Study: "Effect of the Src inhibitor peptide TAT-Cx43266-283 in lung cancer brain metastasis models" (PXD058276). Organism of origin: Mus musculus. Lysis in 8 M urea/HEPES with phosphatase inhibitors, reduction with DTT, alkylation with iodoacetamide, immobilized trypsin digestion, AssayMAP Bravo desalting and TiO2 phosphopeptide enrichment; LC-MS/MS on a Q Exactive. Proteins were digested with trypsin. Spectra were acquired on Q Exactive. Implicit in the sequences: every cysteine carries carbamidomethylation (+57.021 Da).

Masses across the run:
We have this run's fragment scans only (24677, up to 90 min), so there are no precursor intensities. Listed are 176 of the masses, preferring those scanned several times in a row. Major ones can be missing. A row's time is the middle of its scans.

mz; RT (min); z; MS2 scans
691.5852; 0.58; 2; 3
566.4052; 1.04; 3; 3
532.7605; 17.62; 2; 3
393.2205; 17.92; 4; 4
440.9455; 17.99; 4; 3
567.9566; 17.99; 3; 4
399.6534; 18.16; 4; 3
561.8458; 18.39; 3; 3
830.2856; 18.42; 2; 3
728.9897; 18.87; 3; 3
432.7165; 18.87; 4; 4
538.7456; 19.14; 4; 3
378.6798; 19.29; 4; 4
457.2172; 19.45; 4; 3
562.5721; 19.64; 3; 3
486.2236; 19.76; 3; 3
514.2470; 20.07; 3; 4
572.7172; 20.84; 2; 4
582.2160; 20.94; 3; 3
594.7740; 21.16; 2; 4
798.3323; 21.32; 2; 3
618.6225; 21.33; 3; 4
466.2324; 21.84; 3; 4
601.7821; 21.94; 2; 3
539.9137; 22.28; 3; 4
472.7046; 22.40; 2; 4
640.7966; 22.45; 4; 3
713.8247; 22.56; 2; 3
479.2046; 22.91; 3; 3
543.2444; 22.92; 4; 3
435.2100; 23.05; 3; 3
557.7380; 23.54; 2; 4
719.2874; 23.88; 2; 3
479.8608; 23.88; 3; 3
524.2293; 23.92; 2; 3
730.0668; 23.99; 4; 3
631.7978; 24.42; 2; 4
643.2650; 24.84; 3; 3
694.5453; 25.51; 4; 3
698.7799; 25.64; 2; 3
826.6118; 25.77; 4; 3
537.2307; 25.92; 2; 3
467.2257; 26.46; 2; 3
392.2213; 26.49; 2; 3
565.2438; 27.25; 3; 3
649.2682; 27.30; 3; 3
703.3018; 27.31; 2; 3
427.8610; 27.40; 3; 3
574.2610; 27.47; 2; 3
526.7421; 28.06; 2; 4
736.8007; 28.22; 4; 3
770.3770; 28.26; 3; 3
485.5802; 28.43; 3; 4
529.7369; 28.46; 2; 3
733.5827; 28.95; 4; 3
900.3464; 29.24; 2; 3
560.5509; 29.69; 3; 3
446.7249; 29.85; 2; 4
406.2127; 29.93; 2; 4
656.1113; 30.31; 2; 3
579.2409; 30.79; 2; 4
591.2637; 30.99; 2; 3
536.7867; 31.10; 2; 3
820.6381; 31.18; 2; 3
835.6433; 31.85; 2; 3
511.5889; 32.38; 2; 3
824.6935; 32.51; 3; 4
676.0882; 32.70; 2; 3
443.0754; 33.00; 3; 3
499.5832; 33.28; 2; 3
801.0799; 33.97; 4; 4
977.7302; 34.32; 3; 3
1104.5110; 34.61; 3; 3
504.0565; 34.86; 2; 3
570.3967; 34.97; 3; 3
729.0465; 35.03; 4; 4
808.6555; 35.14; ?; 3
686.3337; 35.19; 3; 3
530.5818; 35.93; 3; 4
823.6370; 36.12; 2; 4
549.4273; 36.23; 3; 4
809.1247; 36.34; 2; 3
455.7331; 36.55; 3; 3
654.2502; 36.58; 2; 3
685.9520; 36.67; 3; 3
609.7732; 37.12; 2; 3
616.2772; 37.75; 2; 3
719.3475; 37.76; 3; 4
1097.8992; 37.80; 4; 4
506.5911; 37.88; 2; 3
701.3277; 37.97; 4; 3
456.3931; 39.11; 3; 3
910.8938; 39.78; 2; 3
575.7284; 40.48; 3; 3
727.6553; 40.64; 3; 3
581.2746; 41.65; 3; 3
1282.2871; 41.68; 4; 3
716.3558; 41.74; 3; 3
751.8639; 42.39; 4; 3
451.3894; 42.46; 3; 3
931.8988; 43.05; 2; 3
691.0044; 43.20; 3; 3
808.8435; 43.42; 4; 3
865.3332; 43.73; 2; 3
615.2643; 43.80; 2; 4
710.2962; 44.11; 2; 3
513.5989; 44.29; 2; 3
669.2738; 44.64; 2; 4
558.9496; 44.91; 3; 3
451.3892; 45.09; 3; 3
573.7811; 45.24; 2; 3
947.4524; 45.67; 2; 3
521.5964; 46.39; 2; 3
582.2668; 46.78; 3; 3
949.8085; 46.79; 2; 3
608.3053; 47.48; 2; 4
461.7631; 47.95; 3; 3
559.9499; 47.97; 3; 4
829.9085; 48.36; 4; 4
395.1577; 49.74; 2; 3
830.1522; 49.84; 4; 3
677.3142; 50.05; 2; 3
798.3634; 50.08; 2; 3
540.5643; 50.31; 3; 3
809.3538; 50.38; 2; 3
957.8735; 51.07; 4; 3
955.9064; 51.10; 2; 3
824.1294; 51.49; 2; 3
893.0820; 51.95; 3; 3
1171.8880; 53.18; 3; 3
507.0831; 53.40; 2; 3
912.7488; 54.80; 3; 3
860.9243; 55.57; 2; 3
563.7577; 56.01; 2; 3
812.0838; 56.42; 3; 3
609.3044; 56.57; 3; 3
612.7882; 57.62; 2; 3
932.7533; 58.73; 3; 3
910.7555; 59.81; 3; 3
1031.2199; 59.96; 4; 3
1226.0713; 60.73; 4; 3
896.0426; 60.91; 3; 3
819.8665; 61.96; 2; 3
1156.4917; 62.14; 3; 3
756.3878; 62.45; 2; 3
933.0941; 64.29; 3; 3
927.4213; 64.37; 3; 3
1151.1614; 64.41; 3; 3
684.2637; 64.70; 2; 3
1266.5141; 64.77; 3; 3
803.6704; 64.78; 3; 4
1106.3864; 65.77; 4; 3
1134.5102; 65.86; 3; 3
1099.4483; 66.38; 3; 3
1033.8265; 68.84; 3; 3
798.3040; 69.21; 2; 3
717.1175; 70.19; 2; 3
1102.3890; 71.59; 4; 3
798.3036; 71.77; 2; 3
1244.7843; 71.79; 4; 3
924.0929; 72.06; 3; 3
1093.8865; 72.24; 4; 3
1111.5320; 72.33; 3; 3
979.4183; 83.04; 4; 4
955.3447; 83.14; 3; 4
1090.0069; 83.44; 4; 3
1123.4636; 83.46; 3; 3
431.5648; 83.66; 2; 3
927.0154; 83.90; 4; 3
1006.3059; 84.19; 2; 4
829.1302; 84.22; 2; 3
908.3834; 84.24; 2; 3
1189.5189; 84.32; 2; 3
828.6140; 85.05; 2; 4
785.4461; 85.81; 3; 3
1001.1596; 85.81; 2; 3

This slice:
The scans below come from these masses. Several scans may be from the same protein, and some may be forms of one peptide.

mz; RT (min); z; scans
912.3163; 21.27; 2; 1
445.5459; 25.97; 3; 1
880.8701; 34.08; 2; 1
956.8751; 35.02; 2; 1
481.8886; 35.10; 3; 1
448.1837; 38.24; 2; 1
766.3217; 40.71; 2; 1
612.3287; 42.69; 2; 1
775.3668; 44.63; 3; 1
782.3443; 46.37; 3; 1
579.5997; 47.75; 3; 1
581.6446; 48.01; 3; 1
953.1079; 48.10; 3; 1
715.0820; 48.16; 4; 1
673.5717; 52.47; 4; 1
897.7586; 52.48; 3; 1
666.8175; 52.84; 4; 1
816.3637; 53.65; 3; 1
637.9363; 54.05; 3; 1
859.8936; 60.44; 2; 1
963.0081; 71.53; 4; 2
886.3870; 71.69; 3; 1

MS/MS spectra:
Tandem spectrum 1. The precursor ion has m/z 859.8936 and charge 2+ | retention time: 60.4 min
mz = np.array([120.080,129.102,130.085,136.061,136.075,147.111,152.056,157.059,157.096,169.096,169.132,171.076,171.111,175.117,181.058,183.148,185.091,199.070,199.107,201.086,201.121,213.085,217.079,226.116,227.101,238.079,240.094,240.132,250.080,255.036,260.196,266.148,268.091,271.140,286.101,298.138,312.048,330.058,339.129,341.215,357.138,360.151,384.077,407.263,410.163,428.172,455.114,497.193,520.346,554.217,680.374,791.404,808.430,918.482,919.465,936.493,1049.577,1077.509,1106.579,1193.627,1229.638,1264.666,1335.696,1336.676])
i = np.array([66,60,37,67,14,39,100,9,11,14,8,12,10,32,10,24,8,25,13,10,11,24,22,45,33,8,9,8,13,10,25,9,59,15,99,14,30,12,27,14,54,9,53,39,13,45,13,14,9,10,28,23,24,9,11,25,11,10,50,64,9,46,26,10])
Sequence: SS[Phospho]EAASGIQQCLFLK
Probability correct: 80%
Lower-ranked matches: S[Phospho]SEAASGIQQCLFLK [20%]
From: E3 ubiquitin-protein ligase TRIM32 (Trim32, Q8CH72)
Marked peaks, taking the likeliest candidate: 120.080 -> imm(F); 129.102 -> y(1)-H2O; 130.085 -> y(1)-NH3; 147.111 -> y(1); 157.059 -> b(2)-H3PO4; 171.111 -> internal GI; 201.086 -> internal EA; 255.036 -> b(2); 260.196 -> y(2); 286.101 -> b(3)-H3PO4; 357.138 -> b(4)-H3PO4; 384.077 -> b(3); 407.263 -> y(3); 428.172 -> b(5)-H3PO4; 455.114 -> b(4); 520.346 -> y(4); 680.374 -> y(5); 791.404 -> y(6)-NH3; 808.430 -> y(6); 919.465 -> y(7)-NH3; 936.493 -> y(7); 1049.577 -> y(8); 1106.579 -> y(9); 1193.627 -> y(10); 1264.666 -> y(11); 1335.696 -> y(12)

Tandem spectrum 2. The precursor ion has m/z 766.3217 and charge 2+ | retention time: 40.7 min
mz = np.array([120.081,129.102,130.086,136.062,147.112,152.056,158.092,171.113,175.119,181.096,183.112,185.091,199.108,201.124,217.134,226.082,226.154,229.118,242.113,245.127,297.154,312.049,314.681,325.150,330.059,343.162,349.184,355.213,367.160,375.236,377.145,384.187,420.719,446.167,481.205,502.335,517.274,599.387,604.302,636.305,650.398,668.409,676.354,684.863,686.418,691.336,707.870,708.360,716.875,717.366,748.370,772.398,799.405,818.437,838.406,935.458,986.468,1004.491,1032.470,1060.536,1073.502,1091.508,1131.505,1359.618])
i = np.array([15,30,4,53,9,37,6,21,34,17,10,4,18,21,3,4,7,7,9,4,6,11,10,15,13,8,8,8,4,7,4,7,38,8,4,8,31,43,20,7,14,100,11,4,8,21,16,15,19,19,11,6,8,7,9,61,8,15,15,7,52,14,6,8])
Sequence: SGPTSS[Phospho]PFSSPASSR
Probability correct: 95%
From: Nuclear envelope pore membrane protein POM 121 (Pom121, Q8K3Z9)
Marked peaks: 120.081 -> imm(F); 158.092 -> y(1)-NH3; 175.119 -> y(1); 242.113 -> b(3); 245.127 -> y(2)-NH3; 325.150 -> b(4)-H2O; 343.162 -> b(4); 349.184 -> y(3); 517.274 -> y(5); 604.302 -> y(6); 691.336 -> y(7); 838.406 -> y(8); 935.458 -> y(9); 1004.491 -> y(10)-H3PO4; 1091.508 -> y(11)-H3PO4

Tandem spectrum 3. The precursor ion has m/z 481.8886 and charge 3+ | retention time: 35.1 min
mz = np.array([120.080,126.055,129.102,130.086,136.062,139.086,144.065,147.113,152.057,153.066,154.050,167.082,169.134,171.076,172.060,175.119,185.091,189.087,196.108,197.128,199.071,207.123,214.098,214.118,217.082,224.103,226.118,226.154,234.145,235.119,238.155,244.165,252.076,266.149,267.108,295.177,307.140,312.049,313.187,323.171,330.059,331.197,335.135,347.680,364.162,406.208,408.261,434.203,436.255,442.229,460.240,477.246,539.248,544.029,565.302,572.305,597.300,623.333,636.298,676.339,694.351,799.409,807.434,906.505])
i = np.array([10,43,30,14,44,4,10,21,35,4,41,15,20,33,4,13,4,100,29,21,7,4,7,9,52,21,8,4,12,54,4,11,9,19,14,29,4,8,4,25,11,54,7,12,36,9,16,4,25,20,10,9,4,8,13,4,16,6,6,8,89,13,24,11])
Sequence: SEGS[Phospho]PVLPHEPSK
Probability correct: 99%
From: Traf2 and NCK-interacting protein kinase (Tnik, P83510)
Marked peaks: 129.102 -> y(1)-H2O; 130.086 -> y(1)-NH3; 147.113 -> y(1); 189.087 -> a(2); 199.071 -> b(2)-H2O; 217.082 -> b(2); 234.145 -> y(2); 313.187 -> y(3)-H2O; 331.197 -> y(3); 347.680 -> y(6)^2; 364.162 -> internal PHE; 442.229 -> y(4)-H2O; 460.240 -> y(4); 477.246 -> internal LPHE; 539.248 -> b(6)-H3PO4; 565.302 -> y(11)-H3PO4^2; 597.300 -> y(5); 676.339 -> y(6)-H2O; 694.351 -> y(6); 807.434 -> y(7); 906.505 -> y(8)

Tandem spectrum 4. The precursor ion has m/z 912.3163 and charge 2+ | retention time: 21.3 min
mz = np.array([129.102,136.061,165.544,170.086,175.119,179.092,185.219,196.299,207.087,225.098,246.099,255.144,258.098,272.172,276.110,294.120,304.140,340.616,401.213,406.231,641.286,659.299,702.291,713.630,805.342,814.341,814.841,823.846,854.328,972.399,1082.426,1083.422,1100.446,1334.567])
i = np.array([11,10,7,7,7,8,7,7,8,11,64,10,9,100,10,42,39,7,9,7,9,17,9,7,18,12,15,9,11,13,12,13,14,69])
Sequence: HSS[Phospho]PHQS[Phospho]EDEEEPR
Probability correct: 95%
From: Glycogen [starch] synthase, muscle (Gys1, Q9Z1E4)
Marked peaks: 175.119 -> y(1); 207.087 -> b(2)-H2O; 225.098 -> b(2); 255.144 -> y(2)-NH3; 272.172 -> y(2); 294.120 -> b(3)-H3PO4; 401.213 -> y(3); 641.286 -> y(5)-H2O; 659.299 -> y(5); 972.399 -> y(8)-H3PO4; 1100.446 -> y(9)-H3PO4; 1334.567 -> y(11)-H3PO4

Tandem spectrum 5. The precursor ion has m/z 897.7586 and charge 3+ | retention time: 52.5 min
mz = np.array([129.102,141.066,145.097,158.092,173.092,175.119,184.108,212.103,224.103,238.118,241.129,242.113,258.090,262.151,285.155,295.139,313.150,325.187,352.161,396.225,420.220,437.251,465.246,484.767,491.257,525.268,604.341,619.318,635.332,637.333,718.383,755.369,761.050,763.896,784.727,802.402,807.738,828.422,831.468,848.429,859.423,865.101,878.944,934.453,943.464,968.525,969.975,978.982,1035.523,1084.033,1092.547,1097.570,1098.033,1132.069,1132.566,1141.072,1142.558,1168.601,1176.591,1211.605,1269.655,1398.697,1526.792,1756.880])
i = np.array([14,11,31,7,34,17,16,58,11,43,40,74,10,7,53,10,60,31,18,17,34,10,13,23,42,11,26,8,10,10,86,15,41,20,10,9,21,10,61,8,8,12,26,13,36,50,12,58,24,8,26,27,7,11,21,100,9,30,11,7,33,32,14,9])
Sequence: TAS[Phospho]APNLAETEKETAEHLNLAGTSR
Probability correct: 95%
From: Liprin-beta-1 (Ppfibp1, Q8C8U0)
Marked peaks: 145.097 -> a(2); 158.092 -> y(1)-NH3; 173.092 -> b(2); 175.119 -> y(1); 184.108 -> internal PN-CO; 212.103 -> internal PN; 242.113 -> b(3)-H3PO4; 262.151 -> y(2); 313.150 -> b(4)-H3PO4; 325.187 -> internal PNL; 396.225 -> internal APNL; 420.220 -> y(4); 484.767 -> y(9)^2; 491.257 -> y(5); 525.268 -> internal PNLAE; 604.341 -> y(6); 635.332 -> y(12)^2; 637.333 -> b(7)-H3PO4; 718.383 -> y(7); 763.896 -> y(14)^2; 784.727 -> y(22)^3; 828.422 -> y(15)^2; 831.468 -> y(8); 865.101 -> precursor-H3PO4^3; 878.944 -> y(16)^2; 934.453 -> y(17)-H2O^2; 943.464 -> y(17)^2; 968.525 -> y(9); 969.975 -> y(18)-H2O^2; 978.982 -> y(18)^2; 1035.523 -> y(19)^2; 1084.033 -> y(20)-NH3^2; 1092.547 -> y(20)^2; 1097.570 -> y(10); 1132.069 -> y(21)-H2O^2; 1132.566 -> y(21)-NH3^2; 1141.072 -> y(21)^2; 1168.601 -> y(11); 1176.591 -> y(22)^2; 1269.655 -> y(12); 1398.697 -> y(13); 1526.792 -> y(14); 1756.880 -> y(16)

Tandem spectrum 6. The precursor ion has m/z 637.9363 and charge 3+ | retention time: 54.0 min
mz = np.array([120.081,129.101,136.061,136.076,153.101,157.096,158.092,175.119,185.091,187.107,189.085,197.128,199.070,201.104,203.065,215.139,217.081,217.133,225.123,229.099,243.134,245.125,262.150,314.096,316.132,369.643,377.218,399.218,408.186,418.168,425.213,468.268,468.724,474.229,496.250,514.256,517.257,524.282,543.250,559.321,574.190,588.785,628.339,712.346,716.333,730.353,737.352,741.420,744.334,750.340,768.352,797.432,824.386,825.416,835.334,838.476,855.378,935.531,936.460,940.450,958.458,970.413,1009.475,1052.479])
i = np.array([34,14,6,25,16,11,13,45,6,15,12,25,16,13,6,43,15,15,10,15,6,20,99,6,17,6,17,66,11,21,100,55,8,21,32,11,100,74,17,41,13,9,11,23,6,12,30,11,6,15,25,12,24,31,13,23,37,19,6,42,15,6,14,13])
Sequence: GSQGTSPFPMSPPS[Phospho]PDSR
Probability correct: 90%
From: Liprin-beta-1 (Ppfibp1, Q8C8U0)
Marked peaks: 120.081 -> imm(F); 158.092 -> y(1)-NH3; 175.119 -> y(1); 245.125 -> a(3); 262.150 -> y(2); 316.132 -> internal PMS; 369.643 -> y(6)^2; 418.168 -> y(7)^2; 474.229 -> y(4); 543.250 -> y(5)-H3PO4; 574.190 -> internal PPS[Phospho]PD; 737.352 -> y(7)-H3PO4; 744.334 -> b(8)-H2O; 824.386 -> y(8)-H3PO4; 835.334 -> y(7); 1052.479 -> y(10)-H3PO4

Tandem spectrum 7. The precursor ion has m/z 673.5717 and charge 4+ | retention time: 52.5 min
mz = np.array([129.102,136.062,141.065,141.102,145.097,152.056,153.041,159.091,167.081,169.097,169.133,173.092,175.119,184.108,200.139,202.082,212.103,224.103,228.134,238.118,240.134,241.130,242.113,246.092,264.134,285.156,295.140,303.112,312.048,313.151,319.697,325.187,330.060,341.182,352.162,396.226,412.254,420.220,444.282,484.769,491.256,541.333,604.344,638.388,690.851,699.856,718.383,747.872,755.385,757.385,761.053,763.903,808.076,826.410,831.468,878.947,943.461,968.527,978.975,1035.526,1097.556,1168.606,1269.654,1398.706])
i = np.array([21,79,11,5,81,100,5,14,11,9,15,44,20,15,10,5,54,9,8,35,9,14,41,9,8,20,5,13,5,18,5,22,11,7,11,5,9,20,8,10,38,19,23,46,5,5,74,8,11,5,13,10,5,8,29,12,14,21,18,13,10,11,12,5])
The same neutral mass as scan 5, at another charge and at about the same time. Recurring here: that scan's y(11), y(12), y(13), y(14)^2, y(16)^2, y(17)^2, y(18)^2 and y(19)^2.
Sequence: TAS[Phospho]APNLAETEKETAEHLNLAGTSR
Probability correct: 98%
From: Liprin-beta-1 (Ppfibp1, Q8C8U0)
Marked peaks: 141.102 -> internal AP-CO; 145.097 -> a(2); 169.097 -> internal AP; 173.092 -> b(2); 175.119 -> y(1); 184.108 -> internal PN-CO; 200.139 -> internal NL-CO; 212.103 -> internal PN; 228.134 -> internal NL; 242.113 -> b(3)-H3PO4; 313.151 -> b(4)-H3PO4; 325.187 -> internal PNL; 396.226 -> internal APNL; 412.254 -> internal LNLA; 420.220 -> y(4); 484.769 -> y(9)^2; 491.256 -> y(5); 604.344 -> y(6); 690.851 -> y(13)-H2O^2; 699.856 -> y(13)^2; 718.383 -> y(7); 755.385 -> y(14)-NH3^2; 761.053 -> y(21)^3; 763.903 -> y(14)^2; 831.468 -> y(8); 878.947 -> y(16)^2; 943.461 -> y(17)^2; 968.527 -> y(9); 978.975 -> y(18)^2; 1035.526 -> y(19)^2; 1168.606 -> y(11); 1269.654 -> y(12); 1398.706 -> y(13)

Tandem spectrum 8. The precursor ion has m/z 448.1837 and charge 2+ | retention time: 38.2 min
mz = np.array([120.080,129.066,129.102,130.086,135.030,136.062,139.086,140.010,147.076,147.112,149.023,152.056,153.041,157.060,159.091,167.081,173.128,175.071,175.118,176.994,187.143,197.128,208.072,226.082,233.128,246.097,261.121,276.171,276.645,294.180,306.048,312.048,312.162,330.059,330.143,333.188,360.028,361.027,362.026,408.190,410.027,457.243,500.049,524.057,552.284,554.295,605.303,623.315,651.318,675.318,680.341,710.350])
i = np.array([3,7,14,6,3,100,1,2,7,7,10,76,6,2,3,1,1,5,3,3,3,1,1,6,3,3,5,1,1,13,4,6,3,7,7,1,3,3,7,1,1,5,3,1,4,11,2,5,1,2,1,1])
Sequence: SSS[Phospho]PYFK
Probability correct: 99%
From: Kelch-like protein 38 (Klhl38, Q8BSF5) (or a close relative)
Marked peaks: 120.080 -> imm(F); 129.102 -> y(1)-H2O; 130.086 -> y(1)-NH3; 147.076 -> a(2); 147.112 -> y(1); 157.060 -> b(2)-H2O; 175.071 -> b(2); 276.171 -> y(2)-H2O; 294.180 -> y(2); 312.162 -> y(5)-H3PO4^2; 457.243 -> y(3); 554.295 -> y(4); 623.315 -> y(5)-H3PO4; 710.350 -> y(6)-H3PO4

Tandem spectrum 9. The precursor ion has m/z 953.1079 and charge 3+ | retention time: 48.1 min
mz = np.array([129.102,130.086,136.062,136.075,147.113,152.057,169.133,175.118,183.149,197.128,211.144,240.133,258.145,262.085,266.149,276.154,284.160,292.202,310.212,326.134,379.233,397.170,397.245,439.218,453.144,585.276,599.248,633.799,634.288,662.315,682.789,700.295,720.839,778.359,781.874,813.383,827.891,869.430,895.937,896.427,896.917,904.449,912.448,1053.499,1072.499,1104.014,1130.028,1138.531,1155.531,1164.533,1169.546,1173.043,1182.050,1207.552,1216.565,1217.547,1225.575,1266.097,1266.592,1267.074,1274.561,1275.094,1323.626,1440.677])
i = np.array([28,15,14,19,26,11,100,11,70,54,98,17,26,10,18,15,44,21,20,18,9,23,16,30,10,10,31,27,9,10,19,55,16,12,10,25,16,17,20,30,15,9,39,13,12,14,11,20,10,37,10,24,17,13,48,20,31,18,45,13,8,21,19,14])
Sequence: LPVSSS[Phospho]TSNLHVDREQDVITCYEK
Probability correct: 85%
Lower-ranked matches: LPVSSST[Phospho]SNLHVDREQDVITCYEK [10%]
From: Tetratricopeptide repeat protein 7B (Ttc7b, E9Q6P5)
Marked peaks, taking the likeliest candidate: 129.102 -> y(1)-H2O; 130.086 -> y(1)-NH3; 136.075 -> imm(Y); 147.113 -> y(1); 169.133 -> internal PV-CO; 183.149 -> a(2); 197.128 -> internal PV; 211.144 -> b(2); 258.145 -> y(2)-H2O; 262.085 -> internal TC; 266.149 -> internal PVS-H2O; 276.154 -> y(2); 284.160 -> internal PVS; 292.202 -> b(3)-H2O; 310.212 -> b(3); 379.233 -> b(4)-H2O; 397.245 -> b(4); 439.218 -> y(3); 453.144 -> internal CYE; 599.248 -> y(4); 634.288 -> y(10)-NH3^2; 700.295 -> y(5); 720.839 -> y(11)^2; 778.359 -> y(12)^2; 813.383 -> y(6); 827.891 -> y(13)^2; 896.427 -> y(14)^2; 912.448 -> y(7); 1053.499 -> y(17)^2; 1104.014 -> y(18)^2; 1130.028 -> b(20)^2; 1155.531 -> y(9); 1182.050 -> y(20)-H3PO4^2; 1225.575 -> y(21)-H3PO4^2; 1274.561 -> y(21)^2; 1275.094 -> y(22)-H3PO4^2; 1323.626 -> y(23)-H3PO4^2; 1440.677 -> y(11)

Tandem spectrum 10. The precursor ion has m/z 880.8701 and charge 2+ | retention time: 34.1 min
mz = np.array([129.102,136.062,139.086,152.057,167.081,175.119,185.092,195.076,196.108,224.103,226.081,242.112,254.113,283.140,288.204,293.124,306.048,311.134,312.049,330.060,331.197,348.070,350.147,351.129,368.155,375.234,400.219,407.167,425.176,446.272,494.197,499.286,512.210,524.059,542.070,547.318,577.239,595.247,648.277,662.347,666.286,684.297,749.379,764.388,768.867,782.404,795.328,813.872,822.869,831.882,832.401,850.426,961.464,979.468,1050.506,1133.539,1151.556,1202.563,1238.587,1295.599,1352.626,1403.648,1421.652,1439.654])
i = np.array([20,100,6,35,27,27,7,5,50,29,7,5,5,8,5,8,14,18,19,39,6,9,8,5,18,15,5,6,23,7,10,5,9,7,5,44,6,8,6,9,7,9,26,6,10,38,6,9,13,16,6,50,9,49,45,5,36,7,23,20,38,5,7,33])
Sequence: GS[Phospho]PSGGSTAETSDTASIR
Probability correct: 95%
Lower-ranked matches: GSPS[Phospho]GGSTAETSDTASIR [5%]
From: NHS-like protein 3 (Nhsl3, A2A7S8)
Marked peaks, taking the likeliest candidate: 167.081 -> internal PS-H2O; 175.119 -> y(1); 185.092 -> internal PS; 224.103 -> b(3)-H3PO4; 242.112 -> internal PSG; 288.204 -> y(2); 311.134 -> b(4)-H3PO4; 368.155 -> b(5)-H3PO4; 375.234 -> y(3); 425.176 -> b(6)-H3PO4; 446.272 -> y(4); 512.210 -> b(7)-H3PO4; 547.318 -> y(5); 662.347 -> y(6); 684.297 -> b(9)-H3PO4; 749.379 -> y(7); 768.867 -> y(16)^2; 831.882 -> precursor-H3PO4^2; 850.426 -> y(8); 961.464 -> y(9)-H2O; 979.468 -> y(9); 1050.506 -> y(10); 1133.539 -> y(11)-H2O; 1151.556 -> y(11); 1238.587 -> y(12); 1295.599 -> y(13); 1352.626 -> y(14); 1421.652 -> y(15)-H2O; 1439.654 -> y(15)

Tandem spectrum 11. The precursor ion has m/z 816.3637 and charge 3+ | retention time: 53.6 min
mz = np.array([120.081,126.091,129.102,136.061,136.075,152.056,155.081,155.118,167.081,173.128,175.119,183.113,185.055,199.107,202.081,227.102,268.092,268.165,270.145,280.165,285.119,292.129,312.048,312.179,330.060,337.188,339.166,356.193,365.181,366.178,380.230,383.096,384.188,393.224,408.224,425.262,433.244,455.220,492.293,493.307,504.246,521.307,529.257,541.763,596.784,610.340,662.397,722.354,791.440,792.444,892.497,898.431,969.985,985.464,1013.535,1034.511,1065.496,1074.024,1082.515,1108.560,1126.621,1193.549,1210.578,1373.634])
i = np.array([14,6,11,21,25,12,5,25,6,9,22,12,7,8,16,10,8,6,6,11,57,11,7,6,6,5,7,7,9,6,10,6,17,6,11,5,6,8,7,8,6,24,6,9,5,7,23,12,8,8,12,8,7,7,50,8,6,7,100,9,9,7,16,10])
Sequence: SNT[Phospho]VASFSSLYQPSCQGQLHR
Probability correct: 70%
Lower-ranked matches: SNTVAS[Phospho]FSSLYQPSCQGQLHR [10%]; SNTVASFS[Phospho]SLYQPSCQGQLHR [10%]; SNTVASFSS[Phospho]LYQPSCQGQLHR [10%]
From: Tuberin (Tsc2, Q3UHB2)
Marked peaks, taking the likeliest candidate: 120.081 -> imm(F); 136.075 -> imm(Y); 175.119 -> y(1); 185.055 -> b(2)-NH3; 202.081 -> b(2); 285.119 -> b(3)-H3PO4; 292.129 -> internal YQ; 312.179 -> y(2); 383.096 -> b(3); 384.188 -> b(4)-H3PO4; 425.262 -> y(3); 455.220 -> b(5)-H3PO4; 541.763 -> y(9)^2; 596.784 -> y(10)-H2O^2; 610.340 -> y(5); 898.431 -> y(7); 985.464 -> y(8); 1065.496 -> y(9)-NH3; 1082.515 -> y(9); 1193.549 -> y(10)-NH3; 1210.578 -> y(10); 1373.634 -> y(11)

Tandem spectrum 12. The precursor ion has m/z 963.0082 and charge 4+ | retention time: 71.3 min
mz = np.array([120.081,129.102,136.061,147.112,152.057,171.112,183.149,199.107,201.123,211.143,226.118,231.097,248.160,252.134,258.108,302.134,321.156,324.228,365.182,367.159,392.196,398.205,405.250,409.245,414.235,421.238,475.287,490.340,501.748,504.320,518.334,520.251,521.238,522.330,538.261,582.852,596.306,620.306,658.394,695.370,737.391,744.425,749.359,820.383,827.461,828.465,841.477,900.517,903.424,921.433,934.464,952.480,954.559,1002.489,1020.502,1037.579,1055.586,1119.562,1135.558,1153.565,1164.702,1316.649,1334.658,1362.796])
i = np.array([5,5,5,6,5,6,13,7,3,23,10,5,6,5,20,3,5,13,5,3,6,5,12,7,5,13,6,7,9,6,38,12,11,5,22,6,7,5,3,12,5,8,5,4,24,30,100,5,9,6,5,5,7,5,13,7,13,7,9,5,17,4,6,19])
Sequence: AS[Phospho]PATQPPPLLPPSTPGPDATVVGSAPTPLLPPSATAAVK
Probability correct: 45%
Lower-ranked matches: ASPAT[Phospho]QPPPLLPPSTPGPDATVVGSAPTPLLPPSATAAVK [15%]
From: KH domain-containing, RNA-binding, signal transduction-associated protein 1 (Khdrbs1, Q60749), if the peptide is right
Marked peaks, taking the likeliest candidate: 129.102 -> y(1)-H2O; 147.112 -> y(1); 252.134 -> internal PGP; 324.228 -> internal PLL; 367.159 -> internal PGPD; 398.205 -> internal PATQ; 405.250 -> internal PPPL; 409.245 -> internal PTPL; 421.238 -> y(9)^2; 518.334 -> internal PPPLL; 522.330 -> internal PTPLL; 538.261 -> b(6)-H3PO4; 582.852 -> y(12)^2; 744.425 -> y(8); 841.477 -> y(9); 954.559 -> y(10); 1055.586 -> b(11)-H3PO4; 1135.558 -> b(11)-H2O; 1153.565 -> b(11); 1164.702 -> y(12); 1362.796 -> y(14)

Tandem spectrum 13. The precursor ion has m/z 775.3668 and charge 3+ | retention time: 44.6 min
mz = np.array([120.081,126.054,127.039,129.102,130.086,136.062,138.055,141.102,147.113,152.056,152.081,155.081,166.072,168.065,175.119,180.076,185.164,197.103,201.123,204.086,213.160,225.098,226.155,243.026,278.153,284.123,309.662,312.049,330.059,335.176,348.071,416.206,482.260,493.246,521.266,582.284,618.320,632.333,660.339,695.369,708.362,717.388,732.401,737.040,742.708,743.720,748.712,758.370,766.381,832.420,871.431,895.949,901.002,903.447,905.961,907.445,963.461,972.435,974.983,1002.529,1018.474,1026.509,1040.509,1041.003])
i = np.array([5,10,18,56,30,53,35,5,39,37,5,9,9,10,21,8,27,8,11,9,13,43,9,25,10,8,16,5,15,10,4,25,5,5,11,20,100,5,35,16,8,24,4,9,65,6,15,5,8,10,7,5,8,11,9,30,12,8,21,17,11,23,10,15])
Sequence: MQRPS[Phospho]LPDLSRPNTASGTGMK
Probability correct: 99%
From: WAS/WASL-interacting protein family member 2 (Wipf2, Q6PEV3)
Marked peaks: 129.102 -> y(1)-H2O; 130.086 -> y(1)-NH3; 147.113 -> y(1); 278.153 -> y(2); 335.176 -> y(3); 416.206 -> b(3); 493.246 -> y(5); 582.284 -> b(5)-H3PO4; 632.333 -> b(11)-H3PO4^2; 660.339 -> y(13)^2; 695.369 -> b(6)-H3PO4; 742.708 -> precursor-H3PO4^3; 766.381 -> y(15)^2; 895.949 -> b(17)-H3PO4^2; 905.961 -> y(18)-H3PO4^2; 907.445 -> b(8)-H3PO4; 963.461 -> y(10); 974.983 -> b(19)-H3PO4^2; 1040.509 -> b(20)-H3PO4^2; 1041.003 -> b(20)-H3PO4^2+i

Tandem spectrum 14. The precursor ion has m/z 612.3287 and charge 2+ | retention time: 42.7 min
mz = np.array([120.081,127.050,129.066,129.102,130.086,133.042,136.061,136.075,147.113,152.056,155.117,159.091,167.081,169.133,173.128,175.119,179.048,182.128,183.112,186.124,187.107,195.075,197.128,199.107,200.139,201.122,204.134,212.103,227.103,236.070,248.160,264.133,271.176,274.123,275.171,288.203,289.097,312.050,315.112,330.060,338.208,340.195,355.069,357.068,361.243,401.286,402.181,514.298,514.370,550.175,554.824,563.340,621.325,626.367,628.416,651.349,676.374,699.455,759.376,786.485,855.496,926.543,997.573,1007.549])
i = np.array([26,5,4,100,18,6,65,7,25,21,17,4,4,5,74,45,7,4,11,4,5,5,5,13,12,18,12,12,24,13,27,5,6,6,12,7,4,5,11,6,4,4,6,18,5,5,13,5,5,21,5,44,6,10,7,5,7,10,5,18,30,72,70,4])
Sequence: KAAS[Phospho]SANLLLR
Probability correct: 95%
From: Echinoderm microtubule-associated protein-like 3 (Eml3, Q8VC03)
Marked peaks: 175.119 -> y(1); 182.128 -> b(2)-H2O; 183.112 -> b(2)-NH3; 200.139 -> b(2); 271.176 -> b(3); 288.203 -> y(2); 340.195 -> b(4)-H3PO4; 401.286 -> y(3); 514.370 -> y(4); 563.340 -> precursor-H3PO4^2; 628.416 -> y(5); 699.455 -> y(6); 786.485 -> y(7); 855.496 -> y(8)-H3PO4; 926.543 -> y(9)-H3PO4; 997.573 -> y(10)-H3PO4

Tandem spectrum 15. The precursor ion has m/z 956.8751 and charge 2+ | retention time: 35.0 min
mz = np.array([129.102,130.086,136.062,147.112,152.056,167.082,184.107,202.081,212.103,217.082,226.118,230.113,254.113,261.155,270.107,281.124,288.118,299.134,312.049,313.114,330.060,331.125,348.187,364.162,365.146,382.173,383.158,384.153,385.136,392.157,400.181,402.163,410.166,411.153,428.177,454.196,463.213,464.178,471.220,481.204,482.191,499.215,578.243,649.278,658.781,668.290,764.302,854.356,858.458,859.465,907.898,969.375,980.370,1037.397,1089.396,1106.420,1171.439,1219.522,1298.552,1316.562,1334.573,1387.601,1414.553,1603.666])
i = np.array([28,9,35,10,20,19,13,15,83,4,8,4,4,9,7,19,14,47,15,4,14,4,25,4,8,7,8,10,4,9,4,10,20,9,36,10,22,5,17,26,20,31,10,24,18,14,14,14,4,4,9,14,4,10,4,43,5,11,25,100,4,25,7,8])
Sequence: PNSEAPLS[Phospho]GSEDADDSNK
Probability correct: 90%
Marked peaks: 129.102 -> y(1)-H2O; 130.086 -> y(1)-NH3; 147.112 -> y(1); 184.107 -> a(2); 202.081 -> internal NS; 212.103 -> b(2); 217.082 -> internal SE; 261.155 -> y(2); 270.107 -> internal SEA-H2O; 281.124 -> b(3)-H2O; 288.118 -> internal SEA; 299.134 -> b(3); 313.114 -> internal NSE-H2O; 331.125 -> internal NSE; 348.187 -> y(3); 400.181 -> a(4); 402.163 -> internal NSEA; 410.166 -> b(4)-H2O; 411.153 -> b(4)-NH3; 428.177 -> b(4); 463.213 -> y(4); 471.220 -> a(5); 481.204 -> b(5)-H2O; 482.191 -> b(5)-NH3; 499.215 -> b(5); 578.243 -> y(5); 649.278 -> y(6); 658.781 -> y(13)-H3PO4^2; 764.302 -> y(7); 980.370 -> y(9); 1037.397 -> y(10); 1106.420 -> y(11)-H3PO4; 1316.562 -> y(13)-H3PO4; 1387.601 -> y(14)-H3PO4; 1603.666 -> y(16)-H3PO4

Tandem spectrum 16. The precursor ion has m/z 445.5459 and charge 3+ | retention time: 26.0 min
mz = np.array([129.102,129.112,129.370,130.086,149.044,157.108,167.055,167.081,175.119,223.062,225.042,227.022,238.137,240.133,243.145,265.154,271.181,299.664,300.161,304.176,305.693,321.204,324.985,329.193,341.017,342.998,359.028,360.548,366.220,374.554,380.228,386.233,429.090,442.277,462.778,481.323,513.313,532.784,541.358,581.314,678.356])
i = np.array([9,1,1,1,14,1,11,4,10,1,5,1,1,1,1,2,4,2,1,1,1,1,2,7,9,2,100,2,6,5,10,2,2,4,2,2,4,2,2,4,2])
Sequence: KNS[Phospho]PGNGSALGPR
Probability correct: 45%
Lower-ranked matches: KNSPGNGS[Phospho]ALGPR [40%]
From: Traf2 and NCK-interacting protein kinase (Tnik, P83510)
Marked peaks, taking the likeliest candidate: 129.112 -> imm(R); 157.108 -> y(1)-H2O; 175.119 -> y(1); 243.145 -> b(2); 329.193 -> y(3); 442.277 -> y(4); 513.313 -> y(5)

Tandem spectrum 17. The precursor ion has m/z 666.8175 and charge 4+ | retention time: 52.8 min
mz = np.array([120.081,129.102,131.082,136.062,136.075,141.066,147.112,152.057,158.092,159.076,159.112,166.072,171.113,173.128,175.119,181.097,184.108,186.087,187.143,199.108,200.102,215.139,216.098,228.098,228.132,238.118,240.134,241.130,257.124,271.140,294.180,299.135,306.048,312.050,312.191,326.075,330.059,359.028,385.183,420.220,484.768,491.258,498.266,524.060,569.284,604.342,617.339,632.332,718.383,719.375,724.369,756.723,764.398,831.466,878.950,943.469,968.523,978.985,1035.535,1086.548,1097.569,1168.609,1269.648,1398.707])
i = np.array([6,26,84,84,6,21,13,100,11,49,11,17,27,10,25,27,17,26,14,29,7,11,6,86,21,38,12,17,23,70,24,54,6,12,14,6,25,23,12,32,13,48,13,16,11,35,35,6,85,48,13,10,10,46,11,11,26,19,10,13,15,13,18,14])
Sequence: SAS[Phospho]APTLAETEKETAEHLNLAGTSR
Probability correct: 90%
Lower-ranked matches: S[Phospho]ASAPTLAETEKETAEHLNLAGTSR [5%]
From: a variant or close relative of Liprin-beta-1 (Ppfibp1, Q8C8U0)
Marked peaks, taking the likeliest candidate: 131.082 -> a(2); 141.066 -> b(2)-H2O; 158.092 -> y(1)-NH3; 159.076 -> b(2); 171.113 -> internal PT-CO; 175.119 -> y(1); 181.097 -> internal PT-H2O; 187.143 -> internal TL-CO; 199.108 -> internal PT; 215.139 -> internal TL; 228.098 -> b(3)-H3PO4; 294.180 -> internal PTL-H2O; 299.135 -> b(4)-H3PO4; 312.191 -> internal PTL; 326.075 -> b(3); 420.220 -> y(4); 484.768 -> y(9)^2; 491.258 -> y(5); 604.342 -> y(6); 718.383 -> y(7); 724.369 -> y(20)^3; 756.723 -> y(21)^3; 831.466 -> y(8); 878.950 -> y(16)^2; 943.469 -> y(17)^2; 968.523 -> y(9); 978.985 -> y(18)^2; 1035.535 -> y(19)^2; 1097.569 -> y(10); 1168.609 -> y(11); 1269.648 -> y(12); 1398.707 -> y(13)

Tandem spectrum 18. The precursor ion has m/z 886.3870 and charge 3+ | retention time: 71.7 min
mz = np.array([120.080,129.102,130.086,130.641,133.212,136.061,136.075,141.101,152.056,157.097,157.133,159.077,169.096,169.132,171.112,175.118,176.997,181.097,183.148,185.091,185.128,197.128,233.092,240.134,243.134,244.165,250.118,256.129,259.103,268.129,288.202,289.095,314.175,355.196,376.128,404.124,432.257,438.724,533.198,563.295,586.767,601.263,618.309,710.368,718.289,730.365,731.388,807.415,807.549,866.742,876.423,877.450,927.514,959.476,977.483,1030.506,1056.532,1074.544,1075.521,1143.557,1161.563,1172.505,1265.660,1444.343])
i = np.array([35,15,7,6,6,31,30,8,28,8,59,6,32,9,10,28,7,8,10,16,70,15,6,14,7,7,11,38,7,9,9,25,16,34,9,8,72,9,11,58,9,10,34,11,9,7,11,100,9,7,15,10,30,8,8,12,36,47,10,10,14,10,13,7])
Sequence: ALEYSNGIFDCQSPTS[Phospho]PFMGSLR
Probability correct: 98%
From: Liprin-beta-1 (Ppfibp1, Q8C8U0)
Marked peaks: 120.080 -> imm(F); 136.075 -> imm(Y); 157.097 -> internal SP-CO; 157.133 -> a(2); 171.112 -> internal GI; 175.118 -> y(1); 185.091 -> internal SP; 185.128 -> b(2); 243.134 -> internal LE; 259.103 -> internal SNG; 288.202 -> y(2); 289.095 -> internal CQ; 314.175 -> b(3); 376.128 -> internal CQS; 404.124 -> internal DCQ; 432.257 -> y(4); 438.724 -> y(8)-H3PO4^2; 563.295 -> y(5); 586.767 -> y(10)^2; 710.368 -> y(6); 807.415 -> y(7); 876.423 -> y(8)-H3PO4; 977.483 -> b(9)-H2O; 1074.544 -> y(10)-H3PO4; 1161.563 -> y(11)-H3PO4; 1172.505 -> y(10)

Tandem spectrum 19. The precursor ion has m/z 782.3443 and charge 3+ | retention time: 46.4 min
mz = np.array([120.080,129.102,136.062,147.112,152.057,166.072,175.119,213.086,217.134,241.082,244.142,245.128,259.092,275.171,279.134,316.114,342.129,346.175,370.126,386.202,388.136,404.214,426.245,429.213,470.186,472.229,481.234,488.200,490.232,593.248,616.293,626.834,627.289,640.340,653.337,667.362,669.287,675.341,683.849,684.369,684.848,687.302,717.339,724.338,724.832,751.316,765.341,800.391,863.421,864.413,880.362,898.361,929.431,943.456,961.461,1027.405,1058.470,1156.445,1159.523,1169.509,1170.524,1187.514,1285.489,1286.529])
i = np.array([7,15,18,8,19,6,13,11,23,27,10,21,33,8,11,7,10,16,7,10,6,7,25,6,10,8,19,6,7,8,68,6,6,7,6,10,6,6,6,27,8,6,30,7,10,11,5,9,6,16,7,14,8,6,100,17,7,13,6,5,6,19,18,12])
Sequence: RSS[Phospho]ISGTEEEEVPFTPDEQK
Probability correct: 70%
Lower-ranked matches: RS[Phospho]SISGTEEEEVPFTPDEQK [20%]; RSSIS[Phospho]GTEEEEVPFTPDEQK [5%]
From: Zinc finger protein 185 (Znf185, Q62394)
Marked peaks, taking the likeliest candidate: 120.080 -> imm(F); 129.102 -> y(1)-H2O; 147.112 -> y(1); 213.086 -> internal PD; 217.134 -> internal PF-CO; 241.082 -> internal EE-H2O; 244.142 -> b(2); 245.128 -> internal PF; 259.092 -> internal EE; 275.171 -> y(2); 342.129 -> internal PDE; 346.175 -> internal PFT; 370.126 -> internal EEE-H2O; 386.202 -> y(3)-H2O; 388.136 -> internal EEE; 404.214 -> y(3); 426.245 -> b(4)-H3PO4; 470.186 -> internal PDEQ; 472.229 -> y(8)-H2O^2; 481.234 -> y(8)^2; 593.248 -> b(5)-H2O; 616.293 -> y(5); 717.339 -> y(6); 724.338 -> y(12)^2; 751.316 -> b(7)-H2O; 800.391 -> b(8)-H3PO4; 864.413 -> y(7); 880.362 -> b(8)-H2O; 898.361 -> b(8); 929.431 -> b(9)-H3PO4; 943.456 -> y(8)-H2O; 961.461 -> y(8); 1027.405 -> b(9); 1058.470 -> b(10)-H3PO4; 1156.445 -> b(10); 1187.514 -> b(11)-H3PO4; 1285.489 -> b(11)

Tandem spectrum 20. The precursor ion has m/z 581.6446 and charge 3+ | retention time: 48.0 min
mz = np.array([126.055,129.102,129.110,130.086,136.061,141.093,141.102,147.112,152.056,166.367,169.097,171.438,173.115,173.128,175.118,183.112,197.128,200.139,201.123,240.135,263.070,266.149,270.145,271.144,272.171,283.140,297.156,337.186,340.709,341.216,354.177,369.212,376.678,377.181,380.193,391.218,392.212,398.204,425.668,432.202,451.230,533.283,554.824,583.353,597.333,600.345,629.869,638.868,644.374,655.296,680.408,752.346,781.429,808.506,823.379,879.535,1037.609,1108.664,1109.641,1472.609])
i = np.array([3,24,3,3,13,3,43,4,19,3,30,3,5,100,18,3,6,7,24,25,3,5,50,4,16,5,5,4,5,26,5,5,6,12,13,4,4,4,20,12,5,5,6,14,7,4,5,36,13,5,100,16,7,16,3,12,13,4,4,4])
Sequence: SLS[Phospho]VPAAGTAKPPTLPR
Probability correct: 90%
Lower-ranked matches: S[Phospho]LSVPAAGTAKPPTLPR [10%]
From: Tuberin (Tsc2, Q3UHB2)
Marked peaks, taking the likeliest candidate: 141.102 -> internal PA-CO; 169.097 -> internal PA; 173.128 -> a(2); 175.118 -> y(1); 183.112 -> b(2)-H2O; 197.128 -> internal VP; 200.139 -> internal AK; 201.123 -> b(2); 240.135 -> internal PAA; 270.145 -> b(3)-H3PO4; 272.171 -> y(2); 297.156 -> internal PAAG; 340.709 -> y(6)^2; 369.212 -> b(4)-H3PO4; 398.204 -> internal PAAGT; 554.824 -> y(11)^2; 583.353 -> y(5); 629.869 -> y(13)-H2O^2; 638.868 -> y(13)^2; 680.408 -> y(6); 808.506 -> y(7); 879.535 -> y(8); 1037.609 -> y(10); 1108.664 -> y(11)

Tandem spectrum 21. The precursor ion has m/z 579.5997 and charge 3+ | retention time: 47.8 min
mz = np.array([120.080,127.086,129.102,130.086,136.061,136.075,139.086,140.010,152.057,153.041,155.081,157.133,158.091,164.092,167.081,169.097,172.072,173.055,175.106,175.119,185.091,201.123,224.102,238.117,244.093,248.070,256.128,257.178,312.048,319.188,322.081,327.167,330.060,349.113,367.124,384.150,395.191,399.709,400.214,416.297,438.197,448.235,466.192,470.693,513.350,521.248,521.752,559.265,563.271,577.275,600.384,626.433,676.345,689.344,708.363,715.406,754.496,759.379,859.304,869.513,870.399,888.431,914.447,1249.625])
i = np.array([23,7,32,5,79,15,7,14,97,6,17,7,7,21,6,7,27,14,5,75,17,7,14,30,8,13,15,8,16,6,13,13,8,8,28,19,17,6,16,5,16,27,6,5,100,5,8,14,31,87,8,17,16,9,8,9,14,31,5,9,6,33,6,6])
Sequence: GPS[Phospho]PASCMDQLPIKR
Probability correct: 98%
From: Synaptotagmin-11 (Syt11, Q9R0N3)
Marked peaks: 127.086 -> a(2); 155.081 -> b(2); 158.091 -> y(1)-NH3; 175.119 -> y(1); 224.102 -> b(3)-H3PO4; 238.117 -> internal PAS-H2O; 256.128 -> internal PAS; 257.178 -> y(4)^2; 322.081 -> b(3); 416.297 -> y(3); 513.350 -> y(4); 626.433 -> y(5); 708.363 -> y(12)^2; 754.496 -> y(6); 869.513 -> y(7)

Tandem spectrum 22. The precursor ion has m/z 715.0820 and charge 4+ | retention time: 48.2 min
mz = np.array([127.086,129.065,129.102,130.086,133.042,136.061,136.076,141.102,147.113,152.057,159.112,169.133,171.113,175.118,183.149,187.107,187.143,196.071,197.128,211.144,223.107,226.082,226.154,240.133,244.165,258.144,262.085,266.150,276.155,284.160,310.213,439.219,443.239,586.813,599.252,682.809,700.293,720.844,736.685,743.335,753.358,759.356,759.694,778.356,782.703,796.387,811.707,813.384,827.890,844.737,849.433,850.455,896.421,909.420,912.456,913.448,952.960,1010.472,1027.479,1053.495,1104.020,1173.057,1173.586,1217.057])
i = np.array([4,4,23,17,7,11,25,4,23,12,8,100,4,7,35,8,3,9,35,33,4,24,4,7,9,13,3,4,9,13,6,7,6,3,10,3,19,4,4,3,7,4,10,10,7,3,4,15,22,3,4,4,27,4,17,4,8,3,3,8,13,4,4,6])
Sequence: LPVS[Phospho]SSTSNLHVDREQDVITCYEK
Probability correct: 45%
Lower-ranked matches: LPVSS[Phospho]STSNLHVDREQDVITCYEK [30%]; LPVSSS[Phospho]TSNLHVDREQDVITCYEK [20%]
From: Tetratricopeptide repeat protein 7B (Ttc7b, E9Q6P5)
Marked peaks, taking the likeliest candidate: 129.102 -> y(1)-H2O; 130.086 -> y(1)-NH3; 133.042 -> imm(C(cam)); 136.076 -> imm(Y); 147.113 -> y(1); 169.133 -> internal PV-CO; 183.149 -> a(2); 197.128 -> internal PV; 211.144 -> b(2); 258.144 -> y(2)-H2O; 262.085 -> internal TC; 276.155 -> y(2); 310.213 -> b(3); 439.219 -> y(3); 599.252 -> y(4); 700.293 -> y(5); 720.844 -> y(11)^2; 778.356 -> y(12)^2; 813.384 -> y(6); 827.890 -> y(13)^2; 896.421 -> y(14)^2; 912.456 -> y(7); 952.960 -> y(15)^2; 1027.479 -> y(8); 1053.495 -> y(17)^2; 1104.020 -> y(18)^2

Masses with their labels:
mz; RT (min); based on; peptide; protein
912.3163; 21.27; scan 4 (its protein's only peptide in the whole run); HSS[Phospho]PHQS[Phospho]EDEEEPR; Gys1 (rests on one peptide)
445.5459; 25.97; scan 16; KNS[Phospho]PGNGSALGPR (site uncertain); Tnik
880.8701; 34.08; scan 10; GS[Phospho]PSGGSTAETSDTASIR (site uncertain); Nhsl3
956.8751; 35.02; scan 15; PNSEAPLS[Phospho]GSEDADDSNK; -
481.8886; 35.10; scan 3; SEGS[Phospho]PVLPHEPSK; Tnik
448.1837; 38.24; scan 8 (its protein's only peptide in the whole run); SSS[Phospho]PYFK; Klhl38 (or a close relative) (rests on one peptide)
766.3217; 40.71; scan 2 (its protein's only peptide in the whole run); SGPTSS[Phospho]PFSSPASSR; Pom121 (rests on one peptide)
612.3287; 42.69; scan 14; KAAS[Phospho]SANLLLR; Eml3
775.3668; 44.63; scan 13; MQRPS[Phospho]LPDLSRPNTASGTGMK; Wipf2
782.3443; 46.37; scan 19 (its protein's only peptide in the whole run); RSS[Phospho]ISGTEEEEVPFTPDEQK (site uncertain); Znf185 (rests on one peptide)
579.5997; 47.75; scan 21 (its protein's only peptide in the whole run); GPS[Phospho]PASCMDQLPIKR; Syt11 (rests on one peptide)
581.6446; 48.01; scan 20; SLS[Phospho]VPAAGTAKPPTLPR (site uncertain); Tsc2
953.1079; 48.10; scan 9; LPVSSS[Phospho]TSNLHVDREQDVITCYEK (site uncertain); Ttc7b
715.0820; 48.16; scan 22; LPVS[Phospho]SSTSNLHVDREQDVITCYEK (site uncertain); Ttc7b
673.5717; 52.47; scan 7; TAS[Phospho]APNLAETEKETAEHLNLAGTSR; Ppfibp1
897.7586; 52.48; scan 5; TAS[Phospho]APNLAETEKETAEHLNLAGTSR; Ppfibp1
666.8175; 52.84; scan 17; SAS[Phospho]APTLAETEKETAEHLNLAGTSR (site uncertain); a variant or close relative of Ppfibp1
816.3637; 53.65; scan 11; SNT[Phospho]VASFSSLYQPSCQGQLHR (site uncertain); Tsc2
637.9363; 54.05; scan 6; GSQGTSPFPMSPPS[Phospho]PDSR; Ppfibp1
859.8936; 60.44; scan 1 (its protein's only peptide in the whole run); SS[Phospho]EAASGIQQCLFLK (site uncertain); Trim32 (rests on one peptide)
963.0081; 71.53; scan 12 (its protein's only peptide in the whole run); AS[Phospho]PATQPPPLLPPSTPGPDATVVGSAPTPLLPPSATAAVK (only a guess); Khdrbs1, if the peptide is right (rests on one peptide)
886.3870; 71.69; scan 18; ALEYSNGIFDCQSPTS[Phospho]PFMGSLR; Ppfibp1

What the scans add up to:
- Scans 3 and 16: 2 peptides of Traf2 and NCK-interacting protein kinase (Tnik, P83510). These scans cover residues 657-669 and 737-749 of its 1323 residues.
- Scans 5, 6, 7, 17 and 18: 4 peptides of Liprin-beta-1 (Ppfibp1, Q8C8U0) or of its close relatives.
- Scans 11 and 20: 2 peptides of Tuberin (Tsc2, Q3UHB2). These scans cover residues 1252-1289 of its 1808 residues.